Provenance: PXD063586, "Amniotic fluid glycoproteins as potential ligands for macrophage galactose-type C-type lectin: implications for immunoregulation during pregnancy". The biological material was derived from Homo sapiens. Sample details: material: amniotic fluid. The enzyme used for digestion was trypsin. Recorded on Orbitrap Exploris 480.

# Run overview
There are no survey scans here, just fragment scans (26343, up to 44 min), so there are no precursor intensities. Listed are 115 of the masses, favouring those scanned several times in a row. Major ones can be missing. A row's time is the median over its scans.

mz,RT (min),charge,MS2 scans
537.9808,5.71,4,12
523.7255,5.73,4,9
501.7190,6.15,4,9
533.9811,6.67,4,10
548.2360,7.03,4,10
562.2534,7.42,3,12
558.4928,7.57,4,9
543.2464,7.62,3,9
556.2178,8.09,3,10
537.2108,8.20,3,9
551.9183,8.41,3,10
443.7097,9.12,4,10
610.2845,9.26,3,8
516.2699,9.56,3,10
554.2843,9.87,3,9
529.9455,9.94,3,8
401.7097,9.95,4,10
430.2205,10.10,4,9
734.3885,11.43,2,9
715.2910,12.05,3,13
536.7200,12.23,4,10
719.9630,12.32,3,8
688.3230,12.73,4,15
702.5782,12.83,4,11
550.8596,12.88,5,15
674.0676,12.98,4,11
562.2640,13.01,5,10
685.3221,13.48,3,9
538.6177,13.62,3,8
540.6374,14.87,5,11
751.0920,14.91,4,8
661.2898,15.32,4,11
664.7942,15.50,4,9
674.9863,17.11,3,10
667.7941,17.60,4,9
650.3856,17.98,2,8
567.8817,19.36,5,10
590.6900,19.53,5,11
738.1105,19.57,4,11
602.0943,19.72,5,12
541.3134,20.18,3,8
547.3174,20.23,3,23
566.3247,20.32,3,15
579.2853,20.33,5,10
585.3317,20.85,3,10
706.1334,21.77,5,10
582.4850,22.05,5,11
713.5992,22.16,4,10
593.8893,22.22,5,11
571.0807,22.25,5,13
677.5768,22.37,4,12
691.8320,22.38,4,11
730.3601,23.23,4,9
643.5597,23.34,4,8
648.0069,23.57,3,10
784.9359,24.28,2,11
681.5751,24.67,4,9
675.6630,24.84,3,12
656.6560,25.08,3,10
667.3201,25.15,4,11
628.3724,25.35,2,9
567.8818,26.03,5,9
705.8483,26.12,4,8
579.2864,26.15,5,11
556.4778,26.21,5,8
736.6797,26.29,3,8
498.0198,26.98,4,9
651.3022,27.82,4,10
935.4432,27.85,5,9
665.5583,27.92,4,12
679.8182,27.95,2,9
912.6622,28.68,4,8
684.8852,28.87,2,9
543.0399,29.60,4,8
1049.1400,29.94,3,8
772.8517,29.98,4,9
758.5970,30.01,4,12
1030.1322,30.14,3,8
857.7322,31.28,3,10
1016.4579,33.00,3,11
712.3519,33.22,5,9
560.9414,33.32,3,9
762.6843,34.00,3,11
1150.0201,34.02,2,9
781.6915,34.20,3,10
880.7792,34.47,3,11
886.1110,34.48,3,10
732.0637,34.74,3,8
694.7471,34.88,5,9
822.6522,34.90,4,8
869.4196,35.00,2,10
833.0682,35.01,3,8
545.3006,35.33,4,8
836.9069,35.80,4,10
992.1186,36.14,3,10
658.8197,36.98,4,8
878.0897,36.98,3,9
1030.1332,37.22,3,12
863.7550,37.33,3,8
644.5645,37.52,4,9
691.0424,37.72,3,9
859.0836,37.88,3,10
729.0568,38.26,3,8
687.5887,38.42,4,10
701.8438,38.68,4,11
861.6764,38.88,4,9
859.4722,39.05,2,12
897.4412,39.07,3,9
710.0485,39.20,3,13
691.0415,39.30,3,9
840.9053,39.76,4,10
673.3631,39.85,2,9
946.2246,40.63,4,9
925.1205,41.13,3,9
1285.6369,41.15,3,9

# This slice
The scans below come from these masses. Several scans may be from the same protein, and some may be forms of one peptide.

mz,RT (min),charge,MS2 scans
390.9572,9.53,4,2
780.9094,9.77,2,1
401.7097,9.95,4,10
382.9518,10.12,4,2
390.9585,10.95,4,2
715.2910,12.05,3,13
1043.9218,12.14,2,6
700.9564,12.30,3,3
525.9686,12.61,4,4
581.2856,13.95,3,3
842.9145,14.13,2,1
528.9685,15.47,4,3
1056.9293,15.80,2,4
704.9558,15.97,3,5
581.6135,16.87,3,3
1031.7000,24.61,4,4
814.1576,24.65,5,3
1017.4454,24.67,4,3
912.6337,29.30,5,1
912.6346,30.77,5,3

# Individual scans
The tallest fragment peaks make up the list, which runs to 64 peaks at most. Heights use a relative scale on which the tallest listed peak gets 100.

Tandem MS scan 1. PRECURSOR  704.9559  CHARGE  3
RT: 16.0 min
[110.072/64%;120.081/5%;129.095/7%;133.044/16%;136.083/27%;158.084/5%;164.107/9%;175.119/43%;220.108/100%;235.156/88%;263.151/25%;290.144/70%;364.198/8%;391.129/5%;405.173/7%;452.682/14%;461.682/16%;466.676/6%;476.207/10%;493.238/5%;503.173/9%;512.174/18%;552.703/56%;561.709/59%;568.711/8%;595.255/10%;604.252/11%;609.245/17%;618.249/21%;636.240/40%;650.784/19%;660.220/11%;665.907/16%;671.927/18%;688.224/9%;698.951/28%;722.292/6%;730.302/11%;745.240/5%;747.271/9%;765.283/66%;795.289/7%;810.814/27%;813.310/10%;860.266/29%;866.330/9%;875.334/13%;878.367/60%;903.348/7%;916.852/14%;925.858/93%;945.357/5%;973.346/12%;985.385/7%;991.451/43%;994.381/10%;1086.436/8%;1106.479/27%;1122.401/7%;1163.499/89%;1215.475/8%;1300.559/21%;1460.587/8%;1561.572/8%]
Possible identities:
#1 (+26.02)-VHTEC(+57.02)C(+57.02)HGDLLEC(+57.02)ADDR - strong, 85%
Source protein: Albumin (ALB, P02768)
Annotation: immonium H = 110.072, immonium C(cam) = 133.044, y1 = 175.119, a2 = 235.156, b2 = 263.151, y2 = 290.144, b3 = 364.198, int TEC(+57.02) = 391.129, y3 = 405.173, b7-H2O++ = 466.676, y4 = 476.207, b4 = 493.238, b9-H2O++ = 552.703, b9++ = 561.709, b10-H2O++ = 609.245, b10++ = 618.249, y5 = 636.240, y11++ = 650.784, precursor-H2O+++ = 698.951, b12-H2O++ = 730.302, y6-H2O = 747.271, y6 = 765.283, b6-H2O = 795.289, y13++ = 810.814, y14-H2O++ = 866.330, y14++ = 875.334, y7 = 878.367, b15-H2O++ = 903.348, y15-H2O++ = 916.852, y15++ = 925.858, y16-H2O++ = 985.385, y8 = 991.451, y16++ = 994.381, y9 = 1106.479, b9 = 1122.401, y10 = 1163.499, y11 = 1300.559, y12 = 1460.587

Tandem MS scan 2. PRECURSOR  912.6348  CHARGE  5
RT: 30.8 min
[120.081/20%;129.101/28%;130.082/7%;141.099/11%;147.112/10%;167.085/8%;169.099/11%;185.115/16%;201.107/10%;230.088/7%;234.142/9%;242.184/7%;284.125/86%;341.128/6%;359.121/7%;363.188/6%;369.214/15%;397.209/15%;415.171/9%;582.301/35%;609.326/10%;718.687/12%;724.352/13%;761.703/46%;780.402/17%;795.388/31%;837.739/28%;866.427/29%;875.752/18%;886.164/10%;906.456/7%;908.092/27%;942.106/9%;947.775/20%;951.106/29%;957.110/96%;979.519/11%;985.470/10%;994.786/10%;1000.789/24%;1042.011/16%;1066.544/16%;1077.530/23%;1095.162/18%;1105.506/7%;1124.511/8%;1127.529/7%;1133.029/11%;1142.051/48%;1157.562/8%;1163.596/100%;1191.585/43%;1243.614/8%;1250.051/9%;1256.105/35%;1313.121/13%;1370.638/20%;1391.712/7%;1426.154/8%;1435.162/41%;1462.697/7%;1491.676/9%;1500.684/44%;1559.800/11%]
Possible identities:
#1 LKEC(+57.02)C(+57.02)EKPLLEKSH(+57.02)C(+57.02)IAEVENDEMPADLPSLAADFVESK - very weak, 20%
#2 LKEC(+57.02)C(+57.02)EKPLLEK(+57.02)SHC(+57.02)IAEVENDEMPADLPSLAADFVESK - very weak, 20%
#3 LKEC(+57.02)C(+57.02)EK(+57.02)PLLEKSHC(+57.02)IAEVENDEMPADLPSLAADFVESK - very weak, 20%
#4 LKEC(+57.02)C(+57.02)EKPLLE(+57.02)KSHC(+57.02)IAEVENDEMPADLPSLAADFVESK - very weak, 5%
The doubt is over which residue is modified.
Source protein: Albumin (ALB, P02768), if the peptide is right
Annotation for the leading candidate: immonium F = 120.081, y1-H2O = 129.101, y1 = 147.112, int PA = 169.099, y2 = 234.142, b2 = 242.184, int PAD = 284.125, int END = 359.121, y3 = 363.188, int PSLA = 369.214, int PADL = 397.209, y11++ = 582.301, y5 = 609.326, b17+++ = 718.687, y6 = 724.352, b18+++ = 761.703, y15++ = 780.402, y7 = 795.388, b20+++ = 837.739, y8 = 866.427, b21+++ = 875.752, b23+++ = 957.110, y9 = 979.519, b15++ = 985.470, b24+++ = 1000.789, b16++ = 1042.011, y10 = 1066.544, b17++ = 1077.530, b27+++ = 1095.162, b18++ = 1142.051, y11 = 1163.596, b19++ = 1191.585, b20++ = 1256.105, b21++ = 1313.121, b22++ = 1370.638, y13 = 1391.712, b23-H2O++ = 1426.154, b23++ = 1435.162, b24-H2O++ = 1491.676, b24++ = 1500.684, y15 = 1559.800

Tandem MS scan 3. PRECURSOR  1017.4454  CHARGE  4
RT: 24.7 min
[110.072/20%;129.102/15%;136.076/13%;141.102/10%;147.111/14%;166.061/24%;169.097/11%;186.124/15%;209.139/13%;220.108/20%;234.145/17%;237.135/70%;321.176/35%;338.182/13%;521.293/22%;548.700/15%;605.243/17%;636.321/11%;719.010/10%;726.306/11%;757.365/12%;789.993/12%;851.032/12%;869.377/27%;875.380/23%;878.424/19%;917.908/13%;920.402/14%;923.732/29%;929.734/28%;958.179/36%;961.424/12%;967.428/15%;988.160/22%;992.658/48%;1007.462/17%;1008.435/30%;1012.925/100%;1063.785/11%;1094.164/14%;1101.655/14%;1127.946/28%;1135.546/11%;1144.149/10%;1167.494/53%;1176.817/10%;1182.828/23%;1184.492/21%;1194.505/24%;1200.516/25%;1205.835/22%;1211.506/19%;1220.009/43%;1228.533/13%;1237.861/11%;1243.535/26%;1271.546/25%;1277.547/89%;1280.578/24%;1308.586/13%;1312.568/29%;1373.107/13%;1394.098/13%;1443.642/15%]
Possible identities:
#1 VHTEC(+57.02)C(+57.02)HGDLLEC(+57.02)ADDRADLAK(+57.02)YIC(+57.02)ENQDSISSK - strong, 90%
Source protein: Albumin (ALB, P02768)
Annotation: immonium H = 110.072, y1-H2O = 129.102, immonium Y = 136.076, y1 = 147.111, a2 = 209.139, y2 = 234.145, b2 = 237.135, y3 = 321.176, b3 = 338.182, y5 = 521.293, b9++ = 548.700, b10++ = 605.243, y6 = 636.321, b12++ = 726.306, y19+++ = 757.365, b20+++ = 789.993, b22+++ = 875.380, y8 = 878.424, b23+++ = 929.734, b24+++ = 967.428, y9 = 1007.462, b26+++ = 1063.785, y28+++ = 1094.164, b19++ = 1127.946, y19++ = 1135.546, y10 = 1167.494, b29+++ = 1182.828, b20++ = 1184.492, b21-NH3++ = 1211.506, b21++ = 1220.009, y32+++ = 1277.547, y11 = 1280.578, y22++ = 1308.586, b22++ = 1312.568, y23++ = 1373.107, b23++ = 1394.098, y12 = 1443.642

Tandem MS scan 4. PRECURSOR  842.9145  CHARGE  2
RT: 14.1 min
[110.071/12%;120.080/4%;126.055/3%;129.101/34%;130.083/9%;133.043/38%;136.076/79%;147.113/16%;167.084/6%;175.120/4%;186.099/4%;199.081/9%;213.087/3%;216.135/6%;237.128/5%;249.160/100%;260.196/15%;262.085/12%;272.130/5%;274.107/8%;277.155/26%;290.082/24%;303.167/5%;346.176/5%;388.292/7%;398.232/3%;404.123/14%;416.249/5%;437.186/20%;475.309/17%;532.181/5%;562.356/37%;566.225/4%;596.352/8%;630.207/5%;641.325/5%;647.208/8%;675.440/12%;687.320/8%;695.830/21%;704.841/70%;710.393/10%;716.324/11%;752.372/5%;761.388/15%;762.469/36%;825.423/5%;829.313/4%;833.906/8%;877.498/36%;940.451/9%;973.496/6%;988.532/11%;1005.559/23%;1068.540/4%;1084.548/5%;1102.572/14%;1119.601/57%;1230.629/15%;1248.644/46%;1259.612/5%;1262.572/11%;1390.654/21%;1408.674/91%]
Possible identities:
#1 YIC(+57.02)ENQDSISSKLK - very strong, 99%
Source protein: Albumin (ALB, P02768)
Annotation: y1-H2O = 129.101, immonium C(cam) = 133.043, immonium Y = 136.076, y1 = 147.113, int SK = 216.135, a2 = 249.160, y2 = 260.196, int C(+57.02)E-CO = 262.085, b2 = 277.155, int C(+57.02)E = 290.082, int SSK = 303.167, y3 = 388.292, int C(+57.02)EN = 404.123, int ISSK = 416.249, b3 = 437.186, int C(+57.02)ENQ = 532.181, y5 = 562.356, b4 = 566.225, y6 = 675.440, y12-H2O++ = 695.830, y12++ = 704.841, y13-H2O++ = 752.372, y13++ = 761.388, y7 = 762.469, precursor-H2O++ = 833.906, y8 = 877.498, y9-NH3 = 988.532, y9 = 1005.559, y10-NH3 = 1102.572, y10 = 1119.601, y11-H2O = 1230.629, y11 = 1248.644, y12-H2O = 1390.654, y12 = 1408.674

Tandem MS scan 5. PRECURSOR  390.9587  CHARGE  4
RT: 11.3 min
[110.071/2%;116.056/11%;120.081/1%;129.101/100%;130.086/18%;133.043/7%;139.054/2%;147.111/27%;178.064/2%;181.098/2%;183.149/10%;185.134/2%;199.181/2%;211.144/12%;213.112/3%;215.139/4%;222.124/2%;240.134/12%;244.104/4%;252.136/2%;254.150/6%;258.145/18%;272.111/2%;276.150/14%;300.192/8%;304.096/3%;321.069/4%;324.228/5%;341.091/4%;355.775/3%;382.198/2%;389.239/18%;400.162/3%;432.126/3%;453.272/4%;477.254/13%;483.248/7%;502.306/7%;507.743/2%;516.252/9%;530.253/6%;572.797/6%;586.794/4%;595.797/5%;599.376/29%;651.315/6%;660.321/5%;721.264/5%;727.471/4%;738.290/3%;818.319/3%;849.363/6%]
Possible identities:
#1 LKEC(+57.02)C(+57.02)E(+14.02)KPLLEK - moderate, 80%
#2 LKE(+14.02)C(+57.02)C(+57.02)EKPLLEK - very weak, 10%
The doubt is over which residue is modified.
Source protein: Albumin (ALB, P02768)
Annotation for the leading candidate: y1-H2O = 129.101, y1-NH3 = 130.086, immonium C(cam) = 133.043, y1 = 147.111, y2-H2O = 258.145, y5++ = 300.192, int PLL = 324.228, y3 = 389.239, int PLLE = 453.272, y11+++ = 483.248, b8++ = 530.253, b9++ = 586.794, y9++ = 595.797, y5 = 599.376, y10-H2O++ = 651.315, y10++ = 660.321, y6 = 727.471

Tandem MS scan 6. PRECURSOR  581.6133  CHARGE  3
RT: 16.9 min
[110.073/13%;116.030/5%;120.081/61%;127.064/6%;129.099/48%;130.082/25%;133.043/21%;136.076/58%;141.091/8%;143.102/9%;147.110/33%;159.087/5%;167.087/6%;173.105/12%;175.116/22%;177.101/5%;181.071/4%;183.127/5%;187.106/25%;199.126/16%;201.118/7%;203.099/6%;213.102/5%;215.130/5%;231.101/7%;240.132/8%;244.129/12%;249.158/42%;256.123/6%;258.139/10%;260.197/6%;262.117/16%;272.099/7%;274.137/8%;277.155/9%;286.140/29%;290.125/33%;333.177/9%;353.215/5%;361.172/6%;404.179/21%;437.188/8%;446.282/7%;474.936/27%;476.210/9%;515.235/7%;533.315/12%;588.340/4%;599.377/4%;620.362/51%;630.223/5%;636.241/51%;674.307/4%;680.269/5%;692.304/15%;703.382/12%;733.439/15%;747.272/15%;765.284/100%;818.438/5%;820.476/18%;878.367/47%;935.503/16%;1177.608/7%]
Against scan 4, this peptide measures about 58.00 Da heavier. Recurring here: that scan's b2, b3 and y2. Moved by the same mass: that scan's y5 to 620.362, y6 to 733.439, y7 to 820.476, y8 to 935.503, y10 to 1177.608.
Possible identities:
#1 YIC(+57.02)ENQDSISSK(+58.01)LK - moderate, 70%
Source protein: Albumin (ALB, P02768), if the peptide is right
Annotation: immonium C(cam) = 133.043, immonium Y = 136.076, a2 = 249.158, y2 = 260.197, b2 = 277.155, int SSK(+58.01) = 361.172, b3 = 437.188, y5 = 620.362, b5 = 680.269, y6 = 733.439, y7 = 820.476, y8 = 935.503, y10 = 1177.608

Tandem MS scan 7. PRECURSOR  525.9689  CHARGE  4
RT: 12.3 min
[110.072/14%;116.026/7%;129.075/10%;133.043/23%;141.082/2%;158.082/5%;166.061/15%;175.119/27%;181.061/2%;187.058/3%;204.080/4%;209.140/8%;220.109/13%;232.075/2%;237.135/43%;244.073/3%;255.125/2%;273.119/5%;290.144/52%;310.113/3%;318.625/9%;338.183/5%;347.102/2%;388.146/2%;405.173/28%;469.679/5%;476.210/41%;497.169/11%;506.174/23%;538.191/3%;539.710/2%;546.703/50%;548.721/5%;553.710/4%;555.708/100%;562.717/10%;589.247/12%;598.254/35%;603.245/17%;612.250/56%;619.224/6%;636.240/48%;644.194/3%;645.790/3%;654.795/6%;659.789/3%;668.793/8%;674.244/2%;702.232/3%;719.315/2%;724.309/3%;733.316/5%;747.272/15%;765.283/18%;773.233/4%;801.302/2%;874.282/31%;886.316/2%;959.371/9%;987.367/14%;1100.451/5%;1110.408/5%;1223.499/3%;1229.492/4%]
Against scan 1, this peptide measures about 12.00 Da lighter. Recurring here: scan 1's y1, y2, y3, y4, y5 and y6. Moved by the same mass, divided by the ion's charge: scan 1's b9 to 1110.408, b9++ to 555.708, b10++ to 612.250.
Possible identities:
#1 VHTE(+14.02)C(+57.02)C(+57.02)HGDLLEC(+57.02)ADDR - strong, 85%
Source protein: Albumin (ALB, P02768)
Annotation: immonium H = 110.072, immonium C(cam) = 133.043, y1 = 175.119, int C(+57.02)A-CO = 204.080, a2 = 209.140, int C(+57.02)A = 232.075, b2 = 237.135, y2-NH3 = 273.119, y2 = 290.144, y5-NH3++ = 310.113, y5++ = 318.625, b3 = 338.183, int C(+57.02)AD = 347.102, y3-NH3 = 388.146, y3 = 405.173, b7++ = 469.679, y4 = 476.210, b9-H2O++ = 546.703, b9++ = 555.708, b10-H2O++ = 603.245, b10++ = 612.250, y5 = 636.240, b11-H2O++ = 659.789, b11++ = 668.793, b12-H2O++ = 724.309, b12++ = 733.316, y6-H2O = 747.272, y6 = 765.283, b6 = 801.302, b9 = 1110.408, b10 = 1223.499

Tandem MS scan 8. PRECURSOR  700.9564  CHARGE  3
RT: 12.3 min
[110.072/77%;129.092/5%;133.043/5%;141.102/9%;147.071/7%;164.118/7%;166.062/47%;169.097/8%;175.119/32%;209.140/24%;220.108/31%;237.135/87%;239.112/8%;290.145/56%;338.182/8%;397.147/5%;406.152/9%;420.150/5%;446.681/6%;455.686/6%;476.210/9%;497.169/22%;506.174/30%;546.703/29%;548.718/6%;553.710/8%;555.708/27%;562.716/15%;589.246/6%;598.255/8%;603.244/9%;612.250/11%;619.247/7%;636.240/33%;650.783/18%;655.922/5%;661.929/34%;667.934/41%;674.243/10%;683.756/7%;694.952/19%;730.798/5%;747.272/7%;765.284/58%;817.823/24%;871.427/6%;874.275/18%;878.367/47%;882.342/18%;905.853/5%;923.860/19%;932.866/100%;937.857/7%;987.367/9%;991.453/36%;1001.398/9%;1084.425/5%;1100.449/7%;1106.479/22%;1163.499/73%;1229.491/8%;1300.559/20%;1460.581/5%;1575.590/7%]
Same neutral mass as scan 7, at another charge and at about the same time. A modification may sit on another residue here, which would move the fragments between the two sites. Shared peaks include that scan's b3, b9++, b10++, y1, y2, y4, y5 and y6.
Possible identities:
#1 VHTEC(+71.04)C(+57.02)HGDLLEC(+57.02)ADDR - strong, 90%
Source protein: Albumin (ALB, P02768)
Annotation: immonium H = 110.072, immonium C(cam) = 133.043, y1 = 175.119, a2 = 209.140, b2 = 237.135, int HT = 239.112, y2 = 290.145, b3 = 338.182, y4 = 476.210, b9-H2O++ = 546.703, b9++ = 555.708, b10-H2O++ = 603.244, b10++ = 612.250, y5 = 636.240, y11++ = 650.783, y16+++ = 667.934, precursor-H2O+++ = 694.952, y12++ = 730.798, y6-H2O = 747.272, y6 = 765.284, y13++ = 817.823, y7 = 878.367, y14++ = 882.342, y15-H2O++ = 923.860, y15++ = 932.866, y8 = 991.453, y16++ = 1001.398, y9 = 1106.479, y10 = 1163.499, y11 = 1300.559, y12 = 1460.581

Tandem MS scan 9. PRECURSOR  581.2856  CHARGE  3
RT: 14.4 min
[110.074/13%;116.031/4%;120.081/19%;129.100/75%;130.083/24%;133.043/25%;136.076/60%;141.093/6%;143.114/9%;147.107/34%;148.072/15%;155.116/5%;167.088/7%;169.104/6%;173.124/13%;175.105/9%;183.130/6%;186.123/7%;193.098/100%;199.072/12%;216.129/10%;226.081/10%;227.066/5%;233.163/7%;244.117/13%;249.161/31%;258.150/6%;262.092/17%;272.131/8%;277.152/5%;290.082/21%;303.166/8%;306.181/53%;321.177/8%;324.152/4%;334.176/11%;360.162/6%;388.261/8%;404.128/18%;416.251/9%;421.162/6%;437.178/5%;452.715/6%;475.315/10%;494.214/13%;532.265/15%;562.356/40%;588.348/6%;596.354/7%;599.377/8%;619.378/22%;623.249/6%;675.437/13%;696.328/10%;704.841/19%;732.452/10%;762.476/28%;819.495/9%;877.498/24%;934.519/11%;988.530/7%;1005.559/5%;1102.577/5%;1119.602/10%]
Against scan 4, the neutral mass is about 57.02 Da heavier. Recurring here: scan 4's y5, y6, y7, y8, y9, y10 and y12++. Moved by the same mass: scan 4's b2 to 334.176, b4 to 623.249.
Possible identities:
#1 (+57.02)-YIC(+57.02)ENQDSISSKLK - moderate, 70%
Source protein: Albumin (ALB, P02768), if the peptide is right
Annotation: immonium C(cam) = 133.043, immonium Y = 136.076, a1 = 193.098, int C(+57.02)E = 290.082, int SSK = 303.166, a2 = 306.181, b2 = 334.176, int ISSK = 416.251, y5 = 562.356, b4 = 623.249, y6 = 675.437, y12-NH3++ = 696.328, y12++ = 704.841, y7 = 762.476, y8 = 877.498, y9-NH3 = 988.530, y9 = 1005.559, y10-NH3 = 1102.577, y10 = 1119.602

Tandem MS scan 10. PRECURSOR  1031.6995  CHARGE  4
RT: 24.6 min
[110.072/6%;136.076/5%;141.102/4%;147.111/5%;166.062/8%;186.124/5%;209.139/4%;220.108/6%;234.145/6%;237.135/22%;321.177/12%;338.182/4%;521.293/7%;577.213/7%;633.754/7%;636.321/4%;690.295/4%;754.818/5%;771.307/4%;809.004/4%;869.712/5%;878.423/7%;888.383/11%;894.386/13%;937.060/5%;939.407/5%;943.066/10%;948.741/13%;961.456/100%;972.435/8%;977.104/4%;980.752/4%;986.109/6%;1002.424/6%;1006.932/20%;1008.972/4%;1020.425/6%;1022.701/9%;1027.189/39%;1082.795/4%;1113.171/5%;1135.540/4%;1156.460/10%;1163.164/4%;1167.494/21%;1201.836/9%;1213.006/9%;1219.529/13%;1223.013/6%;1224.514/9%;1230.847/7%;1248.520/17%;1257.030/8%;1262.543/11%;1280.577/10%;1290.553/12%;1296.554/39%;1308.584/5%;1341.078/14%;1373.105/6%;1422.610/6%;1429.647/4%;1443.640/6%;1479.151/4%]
Possible identities:
#1 VHTEC(+57.02)C(+57.02)HGDLLEC(+57.02)ADDRADLAK(+114.03)YIC(+57.02)ENQDSISSK - very weak, 30%
Source protein: Albumin (ALB, P02768), if the peptide is right
Annotation: immonium H = 110.072, immonium Y = 136.076, y1 = 147.111, a2 = 209.139, y2 = 234.145, b2 = 237.135, y3 = 321.177, b3 = 338.182, y5 = 521.293, y6 = 636.321, y8 = 878.423, b22+++ = 894.386, b23+++ = 948.741, y24+++ = 972.435, y33++++ = 1006.932, precursor-H2O++++ = 1027.189, b26+++ = 1082.795, y28+++ = 1113.171, y10 = 1167.494, b29+++ = 1201.836, b30+++ = 1230.847, y11 = 1280.577, y32+++ = 1296.554, b22++ = 1341.078, b23++ = 1422.610, y12 = 1443.640, b24++ = 1479.151

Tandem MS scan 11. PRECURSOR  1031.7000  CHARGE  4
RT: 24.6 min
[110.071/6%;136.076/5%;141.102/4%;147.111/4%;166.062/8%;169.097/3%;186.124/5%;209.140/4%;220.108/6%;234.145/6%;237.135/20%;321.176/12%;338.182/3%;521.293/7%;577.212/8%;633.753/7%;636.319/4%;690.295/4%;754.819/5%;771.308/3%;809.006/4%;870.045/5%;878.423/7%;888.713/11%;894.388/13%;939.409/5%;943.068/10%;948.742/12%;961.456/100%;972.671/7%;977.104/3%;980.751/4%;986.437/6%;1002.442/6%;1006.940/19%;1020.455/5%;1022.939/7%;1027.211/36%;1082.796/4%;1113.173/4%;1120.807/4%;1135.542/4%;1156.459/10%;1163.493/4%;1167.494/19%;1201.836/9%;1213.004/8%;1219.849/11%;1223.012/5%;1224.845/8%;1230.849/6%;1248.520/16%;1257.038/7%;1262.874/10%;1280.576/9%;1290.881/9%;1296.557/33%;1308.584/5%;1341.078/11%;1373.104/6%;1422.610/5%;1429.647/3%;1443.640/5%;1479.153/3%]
Possible identities:
#1 VHTEC(+57.02)C(+57.02)HGDLLEC(+57.02)ADDRADLAK(+114.03)YIC(+57.02)ENQDSISSK - very weak, 30%
Source protein: Albumin (ALB, P02768), if the peptide is right
Annotation: immonium H = 110.071, immonium Y = 136.076, y1 = 147.111, a2 = 209.140, y2 = 234.145, b2 = 237.135, y3 = 321.176, b3 = 338.182, y5 = 521.293, y6 = 636.319, y8 = 878.423, b22+++ = 894.388, b23+++ = 948.742, y32++++ = 972.671, b24+++ = 986.437, y33++++ = 1006.940, b26+++ = 1082.796, y28+++ = 1113.173, b27+++ = 1120.807, b28+++ = 1163.493, y10 = 1167.494, b29+++ = 1201.836, y30+++ = 1219.849, b30+++ = 1230.849, y31+++ = 1262.874, y11 = 1280.576, y32+++ = 1296.557, b22++ = 1341.078, b23++ = 1422.610, y12 = 1443.640, b24++ = 1479.153

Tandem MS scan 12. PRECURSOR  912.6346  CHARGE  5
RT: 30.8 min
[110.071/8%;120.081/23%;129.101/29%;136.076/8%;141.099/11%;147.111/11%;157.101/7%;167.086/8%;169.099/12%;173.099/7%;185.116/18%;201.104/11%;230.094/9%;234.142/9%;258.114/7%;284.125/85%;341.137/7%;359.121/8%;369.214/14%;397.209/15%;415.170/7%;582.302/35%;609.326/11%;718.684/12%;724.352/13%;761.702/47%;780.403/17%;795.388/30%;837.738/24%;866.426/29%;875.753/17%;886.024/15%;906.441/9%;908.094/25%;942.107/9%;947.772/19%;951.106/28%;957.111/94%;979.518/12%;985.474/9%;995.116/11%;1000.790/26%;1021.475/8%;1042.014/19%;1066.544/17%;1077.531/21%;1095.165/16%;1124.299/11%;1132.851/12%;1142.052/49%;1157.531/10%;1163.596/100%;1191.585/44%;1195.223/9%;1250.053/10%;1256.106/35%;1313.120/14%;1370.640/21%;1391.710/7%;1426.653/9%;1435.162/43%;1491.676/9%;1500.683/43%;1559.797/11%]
Possible identities:
#1 LKEC(+57.02)C(+57.02)EKPLLEKSH(+57.02)C(+57.02)IAEVENDEMPADLPSLAADFVESK - very weak, 15%
#2 LKEC(+57.02)C(+57.02)EKPLLEK(+57.02)SHC(+57.02)IAEVENDEMPADLPSLAADFVESK - very weak, 15%
#3 LK(+57.02)EC(+57.02)C(+57.02)EKPLLEKSHC(+57.02)IAEVENDEMPADLPSLAADFVESK - very weak, 15%
#4 LKEC(+57.02)C(+57.02)EK(+57.02)PLLEKSHC(+57.02)IAEVENDEMPADLPSLAADFVESK - very weak, 15%
The doubt is over which residue is modified.
Source protein: Albumin (ALB, P02768), if the peptide is right
Annotation for the leading candidate: immonium H = 110.071, immonium F = 120.081, y1-H2O = 129.101, y1 = 147.111, int PA = 169.099, y2 = 234.142, int PAD = 284.125, int END = 359.121, int PSLA = 369.214, int PADL = 397.209, y11++ = 582.302, y5 = 609.326, b17+++ = 718.684, y6 = 724.352, b18+++ = 761.702, y15++ = 780.403, y7 = 795.388, b20+++ = 837.738, y8 = 866.426, b21+++ = 875.753, b23+++ = 957.111, y9 = 979.518, b15++ = 985.474, b24+++ = 1000.790, b16++ = 1042.014, y10 = 1066.544, b17++ = 1077.531, b27+++ = 1095.165, b28+++ = 1132.851, b18++ = 1142.052, y11 = 1163.596, b19++ = 1191.585, b20++ = 1256.106, b21++ = 1313.120, b22++ = 1370.640, y13 = 1391.710, b23-NH3++ = 1426.653, b23++ = 1435.162, b24-H2O++ = 1491.676, b24++ = 1500.683, y15 = 1559.797

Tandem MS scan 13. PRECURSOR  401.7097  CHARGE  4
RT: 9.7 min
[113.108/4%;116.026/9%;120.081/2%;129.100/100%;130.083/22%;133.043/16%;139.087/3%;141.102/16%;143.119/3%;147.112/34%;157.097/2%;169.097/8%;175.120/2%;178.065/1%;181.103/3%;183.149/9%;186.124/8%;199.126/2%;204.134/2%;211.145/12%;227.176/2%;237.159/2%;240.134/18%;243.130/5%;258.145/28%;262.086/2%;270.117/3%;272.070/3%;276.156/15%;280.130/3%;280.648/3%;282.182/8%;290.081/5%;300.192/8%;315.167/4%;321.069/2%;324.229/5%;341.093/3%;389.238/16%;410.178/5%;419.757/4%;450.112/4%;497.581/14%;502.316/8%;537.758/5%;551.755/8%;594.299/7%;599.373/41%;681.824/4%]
Possible identities:
#1 (+57.02)-LKEC(+57.02)C(+57.02)EKPLLEK - very weak, 30%
#2 LKEC(+57.02)C(+57.02)EK(+57.02)PLLEK - very weak, 20%
#3 LK(+57.02)EC(+57.02)C(+57.02)EKPLLEK - very weak, 10%
#4 LKEC(+57.02)C(+57.02)E(+57.02)KPLLEK - very weak, 5%
The doubt is over which residue is modified.
Source protein: Albumin (ALB, P02768), if the peptide is right
Annotation for the leading candidate: immonium C(cam) = 133.043, b2-H2O++ = 141.102, a1 = 143.119, y1 = 147.112, y2-H2O = 258.145, y2 = 276.156, b2-NH3 = 282.182, y5++ = 300.192, int PLL = 324.229, y3 = 389.238, y7-H2O++ = 419.757, int EC(+57.02)C(+57.02) = 450.112, y4 = 502.316, b8++ = 551.755, y5 = 599.373

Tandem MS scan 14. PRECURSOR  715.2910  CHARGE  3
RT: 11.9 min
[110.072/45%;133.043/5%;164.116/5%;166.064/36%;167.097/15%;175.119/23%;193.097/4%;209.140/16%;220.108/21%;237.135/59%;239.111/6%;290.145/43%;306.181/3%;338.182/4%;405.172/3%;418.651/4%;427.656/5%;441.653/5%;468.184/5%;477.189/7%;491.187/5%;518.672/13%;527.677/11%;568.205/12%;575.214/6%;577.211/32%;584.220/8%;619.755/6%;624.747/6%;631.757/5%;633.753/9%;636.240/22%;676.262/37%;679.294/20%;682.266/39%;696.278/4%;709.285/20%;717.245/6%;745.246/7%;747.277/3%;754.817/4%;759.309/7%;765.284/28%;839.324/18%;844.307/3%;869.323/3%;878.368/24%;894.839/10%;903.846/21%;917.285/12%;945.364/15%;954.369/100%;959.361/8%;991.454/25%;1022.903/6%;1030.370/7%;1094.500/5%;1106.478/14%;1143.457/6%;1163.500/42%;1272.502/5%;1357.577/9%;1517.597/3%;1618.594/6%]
Compared with scan 1, this peptide measures about 31.01 Da heavier. Shared peaks include scan 1's y2, y3, y5, y6, y7, y8, y9 and y10. Moved by the same mass, divided by the ion's charge: scan 1's b9++ to 577.211, b10++ to 633.753.
Possible identities:
#1 VHTEC(+57.02)C(+57.02)H(+57.02)GDLLEC(+57.02)ADDR - moderate, 75%
Source protein: Albumin (ALB, P02768), if the peptide is right
Annotation: immonium H = 110.072, immonium C(cam) = 133.043, y1 = 175.119, a2 = 209.140, b2 = 237.135, y2 = 290.145, b3 = 338.182, y3 = 405.172, b7++ = 491.187, b9-H2O++ = 568.205, b9++ = 577.211, b10-H2O++ = 624.747, b10++ = 633.753, y5 = 636.240, y11++ = 679.294, y16+++ = 682.266, precursor-H2O+++ = 709.285, y6-H2O = 747.277, b12++ = 754.817, y12++ = 759.309, y6 = 765.284, y13++ = 839.324, y7 = 878.368, y14-H2O++ = 894.839, y14++ = 903.846, y15-H2O++ = 945.364, y15++ = 954.369, y8 = 991.454, y16++ = 1022.903, y9 = 1106.478, y10 = 1163.500, y11 = 1357.577

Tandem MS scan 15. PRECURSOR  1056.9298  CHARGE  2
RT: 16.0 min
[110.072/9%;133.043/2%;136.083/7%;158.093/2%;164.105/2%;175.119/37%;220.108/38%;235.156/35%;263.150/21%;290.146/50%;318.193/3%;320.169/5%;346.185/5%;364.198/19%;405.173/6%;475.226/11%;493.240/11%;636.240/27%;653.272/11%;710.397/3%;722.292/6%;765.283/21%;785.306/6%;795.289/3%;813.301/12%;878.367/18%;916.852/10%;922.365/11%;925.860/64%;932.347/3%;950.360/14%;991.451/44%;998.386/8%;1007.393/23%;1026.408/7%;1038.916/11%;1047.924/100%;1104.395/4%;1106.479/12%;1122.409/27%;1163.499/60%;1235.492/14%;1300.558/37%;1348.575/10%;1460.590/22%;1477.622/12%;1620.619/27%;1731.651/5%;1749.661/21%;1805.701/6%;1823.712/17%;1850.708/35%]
The same neutral mass as scan 1, at another charge and at about the same time. Recurring here: scan 1's y6, y7, y8, y9, y10, y11, y12 and y15++.
Possible identities:
#1 (+26.02)-VHTEC(+57.02)C(+57.02)HGDLLEC(+57.02)ADDR - strong, 90%
Source protein: Albumin (ALB, P02768)
Annotation: immonium H = 110.072, immonium C(cam) = 133.043, y1-NH3 = 158.093, y1 = 175.119, a2 = 235.156, b2 = 263.150, y2 = 290.146, b3-H2O = 346.185, b3 = 364.198, y3 = 405.173, b4-H2O = 475.226, b4 = 493.240, y5 = 636.240, b5 = 653.272, y12-NH3++ = 722.292, y6 = 765.283, a6 = 785.306, b6-H2O = 795.289, b6 = 813.301, y7 = 878.367, y15-H2O++ = 916.852, a7 = 922.365, y15++ = 925.860, b7-H2O = 932.347, b7 = 950.360, y8 = 991.451, precursor-H2O++ = 1047.924, b9-H2O = 1104.395, y9 = 1106.479, b9 = 1122.409, y10 = 1163.499, b10 = 1235.492, y11 = 1300.558, b11 = 1348.575, y12 = 1460.590, b12 = 1477.622, y13 = 1620.619, y14-H2O = 1731.651, y14 = 1749.661, b15-H2O = 1805.701, b15 = 1823.712, y15 = 1850.708

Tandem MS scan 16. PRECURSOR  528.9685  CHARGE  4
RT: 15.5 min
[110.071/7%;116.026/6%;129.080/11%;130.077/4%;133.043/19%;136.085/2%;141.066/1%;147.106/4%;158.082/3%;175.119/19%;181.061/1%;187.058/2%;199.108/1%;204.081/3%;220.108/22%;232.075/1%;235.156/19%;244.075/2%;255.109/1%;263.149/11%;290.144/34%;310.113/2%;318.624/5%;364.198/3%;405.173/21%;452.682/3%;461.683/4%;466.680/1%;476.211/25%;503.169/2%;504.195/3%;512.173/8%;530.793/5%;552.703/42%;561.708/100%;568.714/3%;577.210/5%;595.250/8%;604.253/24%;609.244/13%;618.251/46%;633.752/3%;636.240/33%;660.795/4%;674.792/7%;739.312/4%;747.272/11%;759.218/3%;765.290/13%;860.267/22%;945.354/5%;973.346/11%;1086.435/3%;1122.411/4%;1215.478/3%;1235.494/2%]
Same neutral mass as scan 15, in a different charge state. The peaks in common include scan 15's b3, b9, b10, y1, y2, y3, y5 and y6.
Possible identities:
#1 (+26.02)-VHTEC(+57.02)C(+57.02)HGDLLEC(+57.02)ADDR - strong, 85%
Source protein: Albumin (ALB, P02768)
Annotation: immonium H = 110.071, immonium C(cam) = 133.043, y1 = 175.119, int C(+57.02)A-CO = 204.081, int C(+57.02)A = 232.075, a2 = 235.156, b2 = 263.149, y2 = 290.144, y5-NH3++ = 310.113, y5++ = 318.624, b3 = 364.198, y3 = 405.173, b7-H2O++ = 466.680, y4 = 476.211, b8++ = 504.195, b9-H2O++ = 552.703, b9++ = 561.708, b10-H2O++ = 609.244, b10++ = 618.251, y5 = 636.240, b11++ = 674.792, b12++ = 739.312, y6-H2O = 747.272, y6 = 765.290, b9 = 1122.411, b10 = 1235.494

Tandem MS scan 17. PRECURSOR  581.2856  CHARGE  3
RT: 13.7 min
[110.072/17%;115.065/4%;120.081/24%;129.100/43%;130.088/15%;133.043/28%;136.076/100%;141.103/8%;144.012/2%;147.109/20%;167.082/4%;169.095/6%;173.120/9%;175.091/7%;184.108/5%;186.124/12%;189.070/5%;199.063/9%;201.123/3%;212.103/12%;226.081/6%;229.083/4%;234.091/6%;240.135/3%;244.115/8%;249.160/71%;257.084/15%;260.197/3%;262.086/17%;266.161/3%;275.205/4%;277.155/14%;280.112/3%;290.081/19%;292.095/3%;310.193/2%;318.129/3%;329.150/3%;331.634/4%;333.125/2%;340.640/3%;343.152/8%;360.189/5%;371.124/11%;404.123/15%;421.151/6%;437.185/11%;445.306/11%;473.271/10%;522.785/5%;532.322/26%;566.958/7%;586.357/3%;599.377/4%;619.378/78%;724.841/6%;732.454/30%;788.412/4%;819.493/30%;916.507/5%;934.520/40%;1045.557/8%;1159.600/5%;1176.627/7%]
Relative to scan 4, this peptide measures about 57.02 Da heavier. Shared peaks include scan 4's b2, b3 and y2. Moved by the same mass: scan 4's y5 to 619.378, y6 to 732.454, y7 to 819.493, y8 to 934.520, y10 to 1176.627.
Possible identities:
#1 YIC(+57.02)ENQDSISSK(+57.02)LK - moderate, 75%
Source protein: Albumin (ALB, P02768), if the peptide is right
Annotation: y1-NH3 = 130.088, immonium C(cam) = 133.043, immonium Y = 136.076, int SI = 201.123, a2 = 249.160, y2 = 260.197, int C(+57.02)E-CO = 262.086, b2 = 277.155, int C(+57.02)E = 290.081, y5++ = 310.193, int SSK(+57.02) = 360.189, int C(+57.02)EN = 404.123, b3 = 437.185, int ISSK(+57.02) = 473.271, y9-H2O++ = 522.785, y5 = 619.378, y12-NH3++ = 724.841, y6 = 732.454, y7 = 819.493, y8-H2O = 916.507, y8 = 934.520, y9-NH3 = 1045.557, y10-NH3 = 1159.600, y10 = 1176.627

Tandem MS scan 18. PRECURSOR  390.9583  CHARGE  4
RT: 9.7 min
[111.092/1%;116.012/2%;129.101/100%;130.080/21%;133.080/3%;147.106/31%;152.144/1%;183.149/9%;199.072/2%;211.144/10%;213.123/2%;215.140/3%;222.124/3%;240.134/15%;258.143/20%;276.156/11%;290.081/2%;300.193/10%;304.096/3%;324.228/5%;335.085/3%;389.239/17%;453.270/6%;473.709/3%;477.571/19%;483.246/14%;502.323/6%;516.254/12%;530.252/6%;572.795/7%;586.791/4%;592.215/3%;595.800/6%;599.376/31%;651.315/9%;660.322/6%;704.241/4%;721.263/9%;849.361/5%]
Possible identities:
#1 LKEC(+57.02)C(+57.02)E(+14.02)KPLLEK - moderate, 75%
#2 LKEC(+57.02)C(+57.02)EK(+14.02)PLLEK - very weak, 10%
#3 LKE(+14.02)C(+57.02)C(+57.02)EKPLLEK - very weak, 5%
The doubt is over which residue is modified.
Source protein: Albumin (ALB, P02768)
Annotation for the leading candidate: y1-H2O = 129.101, y2-H2O = 258.143, y2 = 276.156, y5++ = 300.193, int PLL = 324.228, y3 = 389.239, int PLLE = 453.270, y11+++ = 483.246, y4 = 502.323, b8++ = 530.252, b9++ = 586.791, y9++ = 595.800, y5 = 599.376, y10-H2O++ = 651.315, y10++ = 660.322

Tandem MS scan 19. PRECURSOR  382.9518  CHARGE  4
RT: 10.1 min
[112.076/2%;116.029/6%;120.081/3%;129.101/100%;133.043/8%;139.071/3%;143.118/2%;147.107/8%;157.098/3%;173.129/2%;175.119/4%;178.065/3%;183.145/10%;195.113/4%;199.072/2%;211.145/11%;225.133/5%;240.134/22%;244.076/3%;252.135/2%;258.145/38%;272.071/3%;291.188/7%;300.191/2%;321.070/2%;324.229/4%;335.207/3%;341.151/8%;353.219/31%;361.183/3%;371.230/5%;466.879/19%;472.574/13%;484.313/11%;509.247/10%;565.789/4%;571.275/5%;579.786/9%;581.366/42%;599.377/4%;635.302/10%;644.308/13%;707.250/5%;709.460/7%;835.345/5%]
Possible identities: not identified

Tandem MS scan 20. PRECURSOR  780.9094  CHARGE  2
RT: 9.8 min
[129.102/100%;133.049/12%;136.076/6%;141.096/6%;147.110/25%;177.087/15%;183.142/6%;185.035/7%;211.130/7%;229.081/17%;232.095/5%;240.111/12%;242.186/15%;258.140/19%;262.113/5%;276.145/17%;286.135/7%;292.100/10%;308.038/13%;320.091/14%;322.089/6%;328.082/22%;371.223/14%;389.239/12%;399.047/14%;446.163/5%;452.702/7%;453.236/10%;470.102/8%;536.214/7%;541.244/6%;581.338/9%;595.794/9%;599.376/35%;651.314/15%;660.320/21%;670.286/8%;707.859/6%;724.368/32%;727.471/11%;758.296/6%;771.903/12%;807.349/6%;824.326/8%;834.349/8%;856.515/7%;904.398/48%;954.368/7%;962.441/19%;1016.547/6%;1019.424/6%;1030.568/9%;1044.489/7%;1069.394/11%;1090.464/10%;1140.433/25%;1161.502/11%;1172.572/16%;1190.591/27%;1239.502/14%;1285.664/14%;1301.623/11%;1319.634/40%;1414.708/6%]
Possible identities:
#1 LKEC(+57.02)C(+71.04)EKPLLEK - strong, 90%
Source protein: Albumin (ALB, P02768)
Annotation: y1-H2O = 129.102, b2 = 242.186, y3 = 389.239, y9++ = 595.794, y5 = 599.376, y10-H2O++ = 651.314, y10++ = 660.320, b11++ = 707.859, y11++ = 724.368, y6 = 727.471, precursor-H2O++ = 771.903, b6 = 834.349, y7 = 856.515, b7 = 962.441, y8 = 1030.568, b9 = 1172.572, y9 = 1190.591, b10 = 1285.664, y10-H2O = 1301.623, y10 = 1319.634, b11 = 1414.708

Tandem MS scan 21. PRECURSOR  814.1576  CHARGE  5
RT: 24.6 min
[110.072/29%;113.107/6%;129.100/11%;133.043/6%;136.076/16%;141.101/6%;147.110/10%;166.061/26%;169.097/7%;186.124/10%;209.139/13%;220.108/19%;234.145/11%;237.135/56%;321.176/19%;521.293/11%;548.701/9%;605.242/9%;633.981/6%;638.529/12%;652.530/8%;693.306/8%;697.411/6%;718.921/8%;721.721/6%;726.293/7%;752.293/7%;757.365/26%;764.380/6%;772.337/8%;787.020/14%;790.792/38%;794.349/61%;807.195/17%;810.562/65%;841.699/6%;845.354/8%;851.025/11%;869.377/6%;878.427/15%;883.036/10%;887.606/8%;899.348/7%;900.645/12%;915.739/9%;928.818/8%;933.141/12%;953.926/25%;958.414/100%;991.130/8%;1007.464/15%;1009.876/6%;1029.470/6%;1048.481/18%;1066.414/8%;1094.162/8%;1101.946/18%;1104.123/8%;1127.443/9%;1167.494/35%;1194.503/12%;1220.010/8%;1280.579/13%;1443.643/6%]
The same neutral mass as scan 3, in a different charge state and at about the same time. The peaks in common include that scan's y5, y8, y9, y10, y11, y12, y19+++ and y28+++.
Possible identities:
#1 VHTEC(+57.02)C(+57.02)HGDLLEC(+57.02)ADDRADLAK(+57.02)YIC(+57.02)ENQDSISSK - moderate, 80%
Source protein: Albumin (ALB, P02768), if the peptide is right
Annotation: immonium H = 110.072, immonium C(cam) = 133.043, immonium Y = 136.076, y1 = 147.110, a2 = 209.139, y2 = 234.145, b2 = 237.135, y3 = 321.176, y5 = 521.293, b9++ = 548.701, b10++ = 605.242, y19+++ = 757.365, y7 = 764.380, y33^5 = 794.349, precursor-H2O^5 = 810.562, y8 = 878.427, b15++ = 899.348, y23+++ = 915.739, y25+++ = 991.130, y9 = 1007.464, y26+++ = 1029.470, y27+++ = 1048.481, y28+++ = 1094.162, y10 = 1167.494, b21++ = 1220.010, y11 = 1280.579, y12 = 1443.643

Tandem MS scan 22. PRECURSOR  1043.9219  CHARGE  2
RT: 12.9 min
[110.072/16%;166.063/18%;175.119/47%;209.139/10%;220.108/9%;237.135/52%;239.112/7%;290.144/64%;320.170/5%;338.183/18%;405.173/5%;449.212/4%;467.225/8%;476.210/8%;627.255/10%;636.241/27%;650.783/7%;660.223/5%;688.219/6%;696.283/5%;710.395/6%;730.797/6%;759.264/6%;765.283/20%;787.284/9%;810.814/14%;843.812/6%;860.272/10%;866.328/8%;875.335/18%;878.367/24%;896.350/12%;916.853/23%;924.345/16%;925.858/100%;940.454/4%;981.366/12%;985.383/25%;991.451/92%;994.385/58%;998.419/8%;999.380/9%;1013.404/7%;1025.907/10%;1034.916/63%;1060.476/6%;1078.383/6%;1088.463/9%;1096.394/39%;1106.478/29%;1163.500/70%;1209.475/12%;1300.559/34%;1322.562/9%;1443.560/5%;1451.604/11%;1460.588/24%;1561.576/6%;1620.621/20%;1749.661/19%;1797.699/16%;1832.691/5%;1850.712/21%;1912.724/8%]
Against scan 7, this peptide measures about 14.02 Da lighter. Recurring here: that scan's b2, b3, y1, y2, y3, y4, y5 and y6. Moved by the same mass: that scan's b6 to 787.284, b9 to 1096.394, b10 to 1209.475.
Possible identities:
#1 VHTEC(+57.02)C(+57.02)HGDLLEC(+57.02)ADDR - very strong, 99%
Source protein: Albumin (ALB, P02768)
Annotation: immonium H = 110.072, y1 = 175.119, a2 = 209.139, b2 = 237.135, int HT = 239.112, y2 = 290.144, b3-H2O = 320.170, b3 = 338.183, y3 = 405.173, b4-H2O = 449.212, b4 = 467.225, y4 = 476.210, b5 = 627.255, y5 = 636.241, y11++ = 650.783, y12++ = 730.797, y6 = 765.283, b6 = 787.284, y13++ = 810.814, y14-H2O++ = 866.328, y14++ = 875.335, y7 = 878.367, a7 = 896.350, y15-H2O++ = 916.853, b7 = 924.345, y15++ = 925.858, b8 = 981.366, y16-H2O++ = 985.383, y8 = 991.451, y16++ = 994.385, precursor-H2O++ = 1034.916, b9-H2O = 1078.383, y9-H2O = 1088.463, b9 = 1096.394, y9 = 1106.478, y10 = 1163.500, b10 = 1209.475, y11 = 1300.559, b11 = 1322.562, y12-NH3 = 1443.560, b12 = 1451.604, y12 = 1460.588, y13 = 1620.621, y14 = 1749.661, b15 = 1797.699, y15-H2O = 1832.691, y15 = 1850.712, b16 = 1912.724

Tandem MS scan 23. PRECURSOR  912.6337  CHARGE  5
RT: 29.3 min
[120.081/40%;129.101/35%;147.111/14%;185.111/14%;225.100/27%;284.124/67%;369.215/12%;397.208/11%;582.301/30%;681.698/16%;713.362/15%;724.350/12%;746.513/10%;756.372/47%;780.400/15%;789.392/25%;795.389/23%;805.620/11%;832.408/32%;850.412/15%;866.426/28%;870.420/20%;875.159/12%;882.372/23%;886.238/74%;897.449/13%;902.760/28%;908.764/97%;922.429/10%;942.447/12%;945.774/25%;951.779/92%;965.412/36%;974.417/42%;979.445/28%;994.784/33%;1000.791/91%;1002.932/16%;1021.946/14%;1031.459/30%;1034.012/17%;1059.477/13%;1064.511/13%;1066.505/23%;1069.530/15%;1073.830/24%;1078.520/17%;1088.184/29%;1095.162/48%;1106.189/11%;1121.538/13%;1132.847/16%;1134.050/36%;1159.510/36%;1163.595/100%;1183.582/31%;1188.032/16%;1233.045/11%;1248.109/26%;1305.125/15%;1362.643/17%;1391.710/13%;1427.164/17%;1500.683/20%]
Possible identities:
#1 LKEC(+57.02)C(+57.02)EKPLLEKSH(+57.02)C(+57.02)IAEVENDEMPADLPSLAADFVESK - very weak, 5%
#2 LK(+57.02)EC(+57.02)C(+57.02)EKPLLEKSHC(+57.02)IAEVENDEMPADLPSLAADFVESK - very weak, 5%
#3 LKEC(+57.02)C(+57.02)EK(+57.02)PLLEKSHC(+57.02)IAEVENDEMPADLPSLAADFVESK - very weak, 5%
#4 LKEC(+57.02)C(+57.02)EKPLLEK(+57.02)SHC(+57.02)IAEVENDEMPADLPSLAADFVESK - very weak, 5%
The doubt is over which residue is modified.
Source protein: Albumin (ALB, P02768), if the peptide is right
Annotation for the leading candidate: immonium F = 120.081, y1-H2O = 129.101, y1 = 147.111, int PAD = 284.124, int PSLA = 369.215, int PADL = 397.208, y11++ = 582.301, y6 = 724.350, y15++ = 780.400, y7 = 795.389, y8 = 866.426, b24+++ = 1000.791, b27+++ = 1095.162, y11 = 1163.595, y13 = 1391.710, b24++ = 1500.683

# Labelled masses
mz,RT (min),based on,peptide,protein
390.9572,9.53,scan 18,LKEC(+57.02)C(+57.02)E(+14.02)KPLLEK (site uncertain),ALB
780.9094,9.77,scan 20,LKEC(+57.02)C(+71.04)EKPLLEK,ALB
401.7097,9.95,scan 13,(+57.02)-LKEC(+57.02)C(+57.02)EKPLLEK (only a guess),"ALB, if the peptide is right"
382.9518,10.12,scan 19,unknown,-
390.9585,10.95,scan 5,LKEC(+57.02)C(+57.02)E(+14.02)KPLLEK (site uncertain),ALB
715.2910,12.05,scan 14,VHTEC(+57.02)C(+57.02)H(+57.02)GDLLEC(+57.02)ADDR (uncertain),"ALB, if the peptide is right"
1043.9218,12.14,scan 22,VHTEC(+57.02)C(+57.02)HGDLLEC(+57.02)ADDR,ALB
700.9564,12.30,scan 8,VHTEC(+71.04)C(+57.02)HGDLLEC(+57.02)ADDR,ALB
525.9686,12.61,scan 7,VHTE(+14.02)C(+57.02)C(+57.02)HGDLLEC(+57.02)ADDR,ALB
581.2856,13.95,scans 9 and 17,YIC(+57.02)ENQDSISSK(+57.02)LK (uncertain),"ALB, if the peptide is right"
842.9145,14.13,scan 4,YIC(+57.02)ENQDSISSKLK,ALB
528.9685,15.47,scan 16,(+26.02)-VHTEC(+57.02)C(+57.02)HGDLLEC(+57.02)ADDR,ALB
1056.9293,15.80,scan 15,(+26.02)-VHTEC(+57.02)C(+57.02)HGDLLEC(+57.02)ADDR,ALB
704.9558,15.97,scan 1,(+26.02)-VHTEC(+57.02)C(+57.02)HGDLLEC(+57.02)ADDR,ALB
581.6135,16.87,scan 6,YIC(+57.02)ENQDSISSK(+58.01)LK (uncertain),"ALB, if the peptide is right"
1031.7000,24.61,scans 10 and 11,VHTEC(+57.02)C(+57.02)HGDLLEC(+57.02)ADDRADLAK(+114.03)YIC(+57.02)ENQDSISSK (only a guess),"ALB, if the peptide is right"
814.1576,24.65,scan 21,VHTEC(+57.02)C(+57.02)HGDLLEC(+57.02)ADDRADLAK(+57.02)YIC(+57.02)ENQDSISSK (uncertain),"ALB, if the peptide is right"
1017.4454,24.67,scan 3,VHTEC(+57.02)C(+57.02)HGDLLEC(+57.02)ADDRADLAK(+57.02)YIC(+57.02)ENQDSISSK,ALB
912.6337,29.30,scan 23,LKEC(+57.02)C(+57.02)EKPLLEKSH(+57.02)C(+57.02)IAEVENDEMPADLPSLAADFVESK (only a guess),"ALB, if the peptide is right"
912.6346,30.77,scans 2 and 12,LKEC(+57.02)C(+57.02)EKPLLEKSH(+57.02)C(+57.02)IAEVENDEMPADLPSLAADFVESK (only a guess),"ALB, if the peptide is right"

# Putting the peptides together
- Scans 1, 3, 4, 5, 7, 8, 15, 16, 18, 20 and 22: 4 peptides of Albumin (ALB, P02768). These scans cover residues 265-310 of its 609 residues. Scans 2, 6, 9, 10, 11, 12, 13, 14, 17, 21 and 23 may belong here too.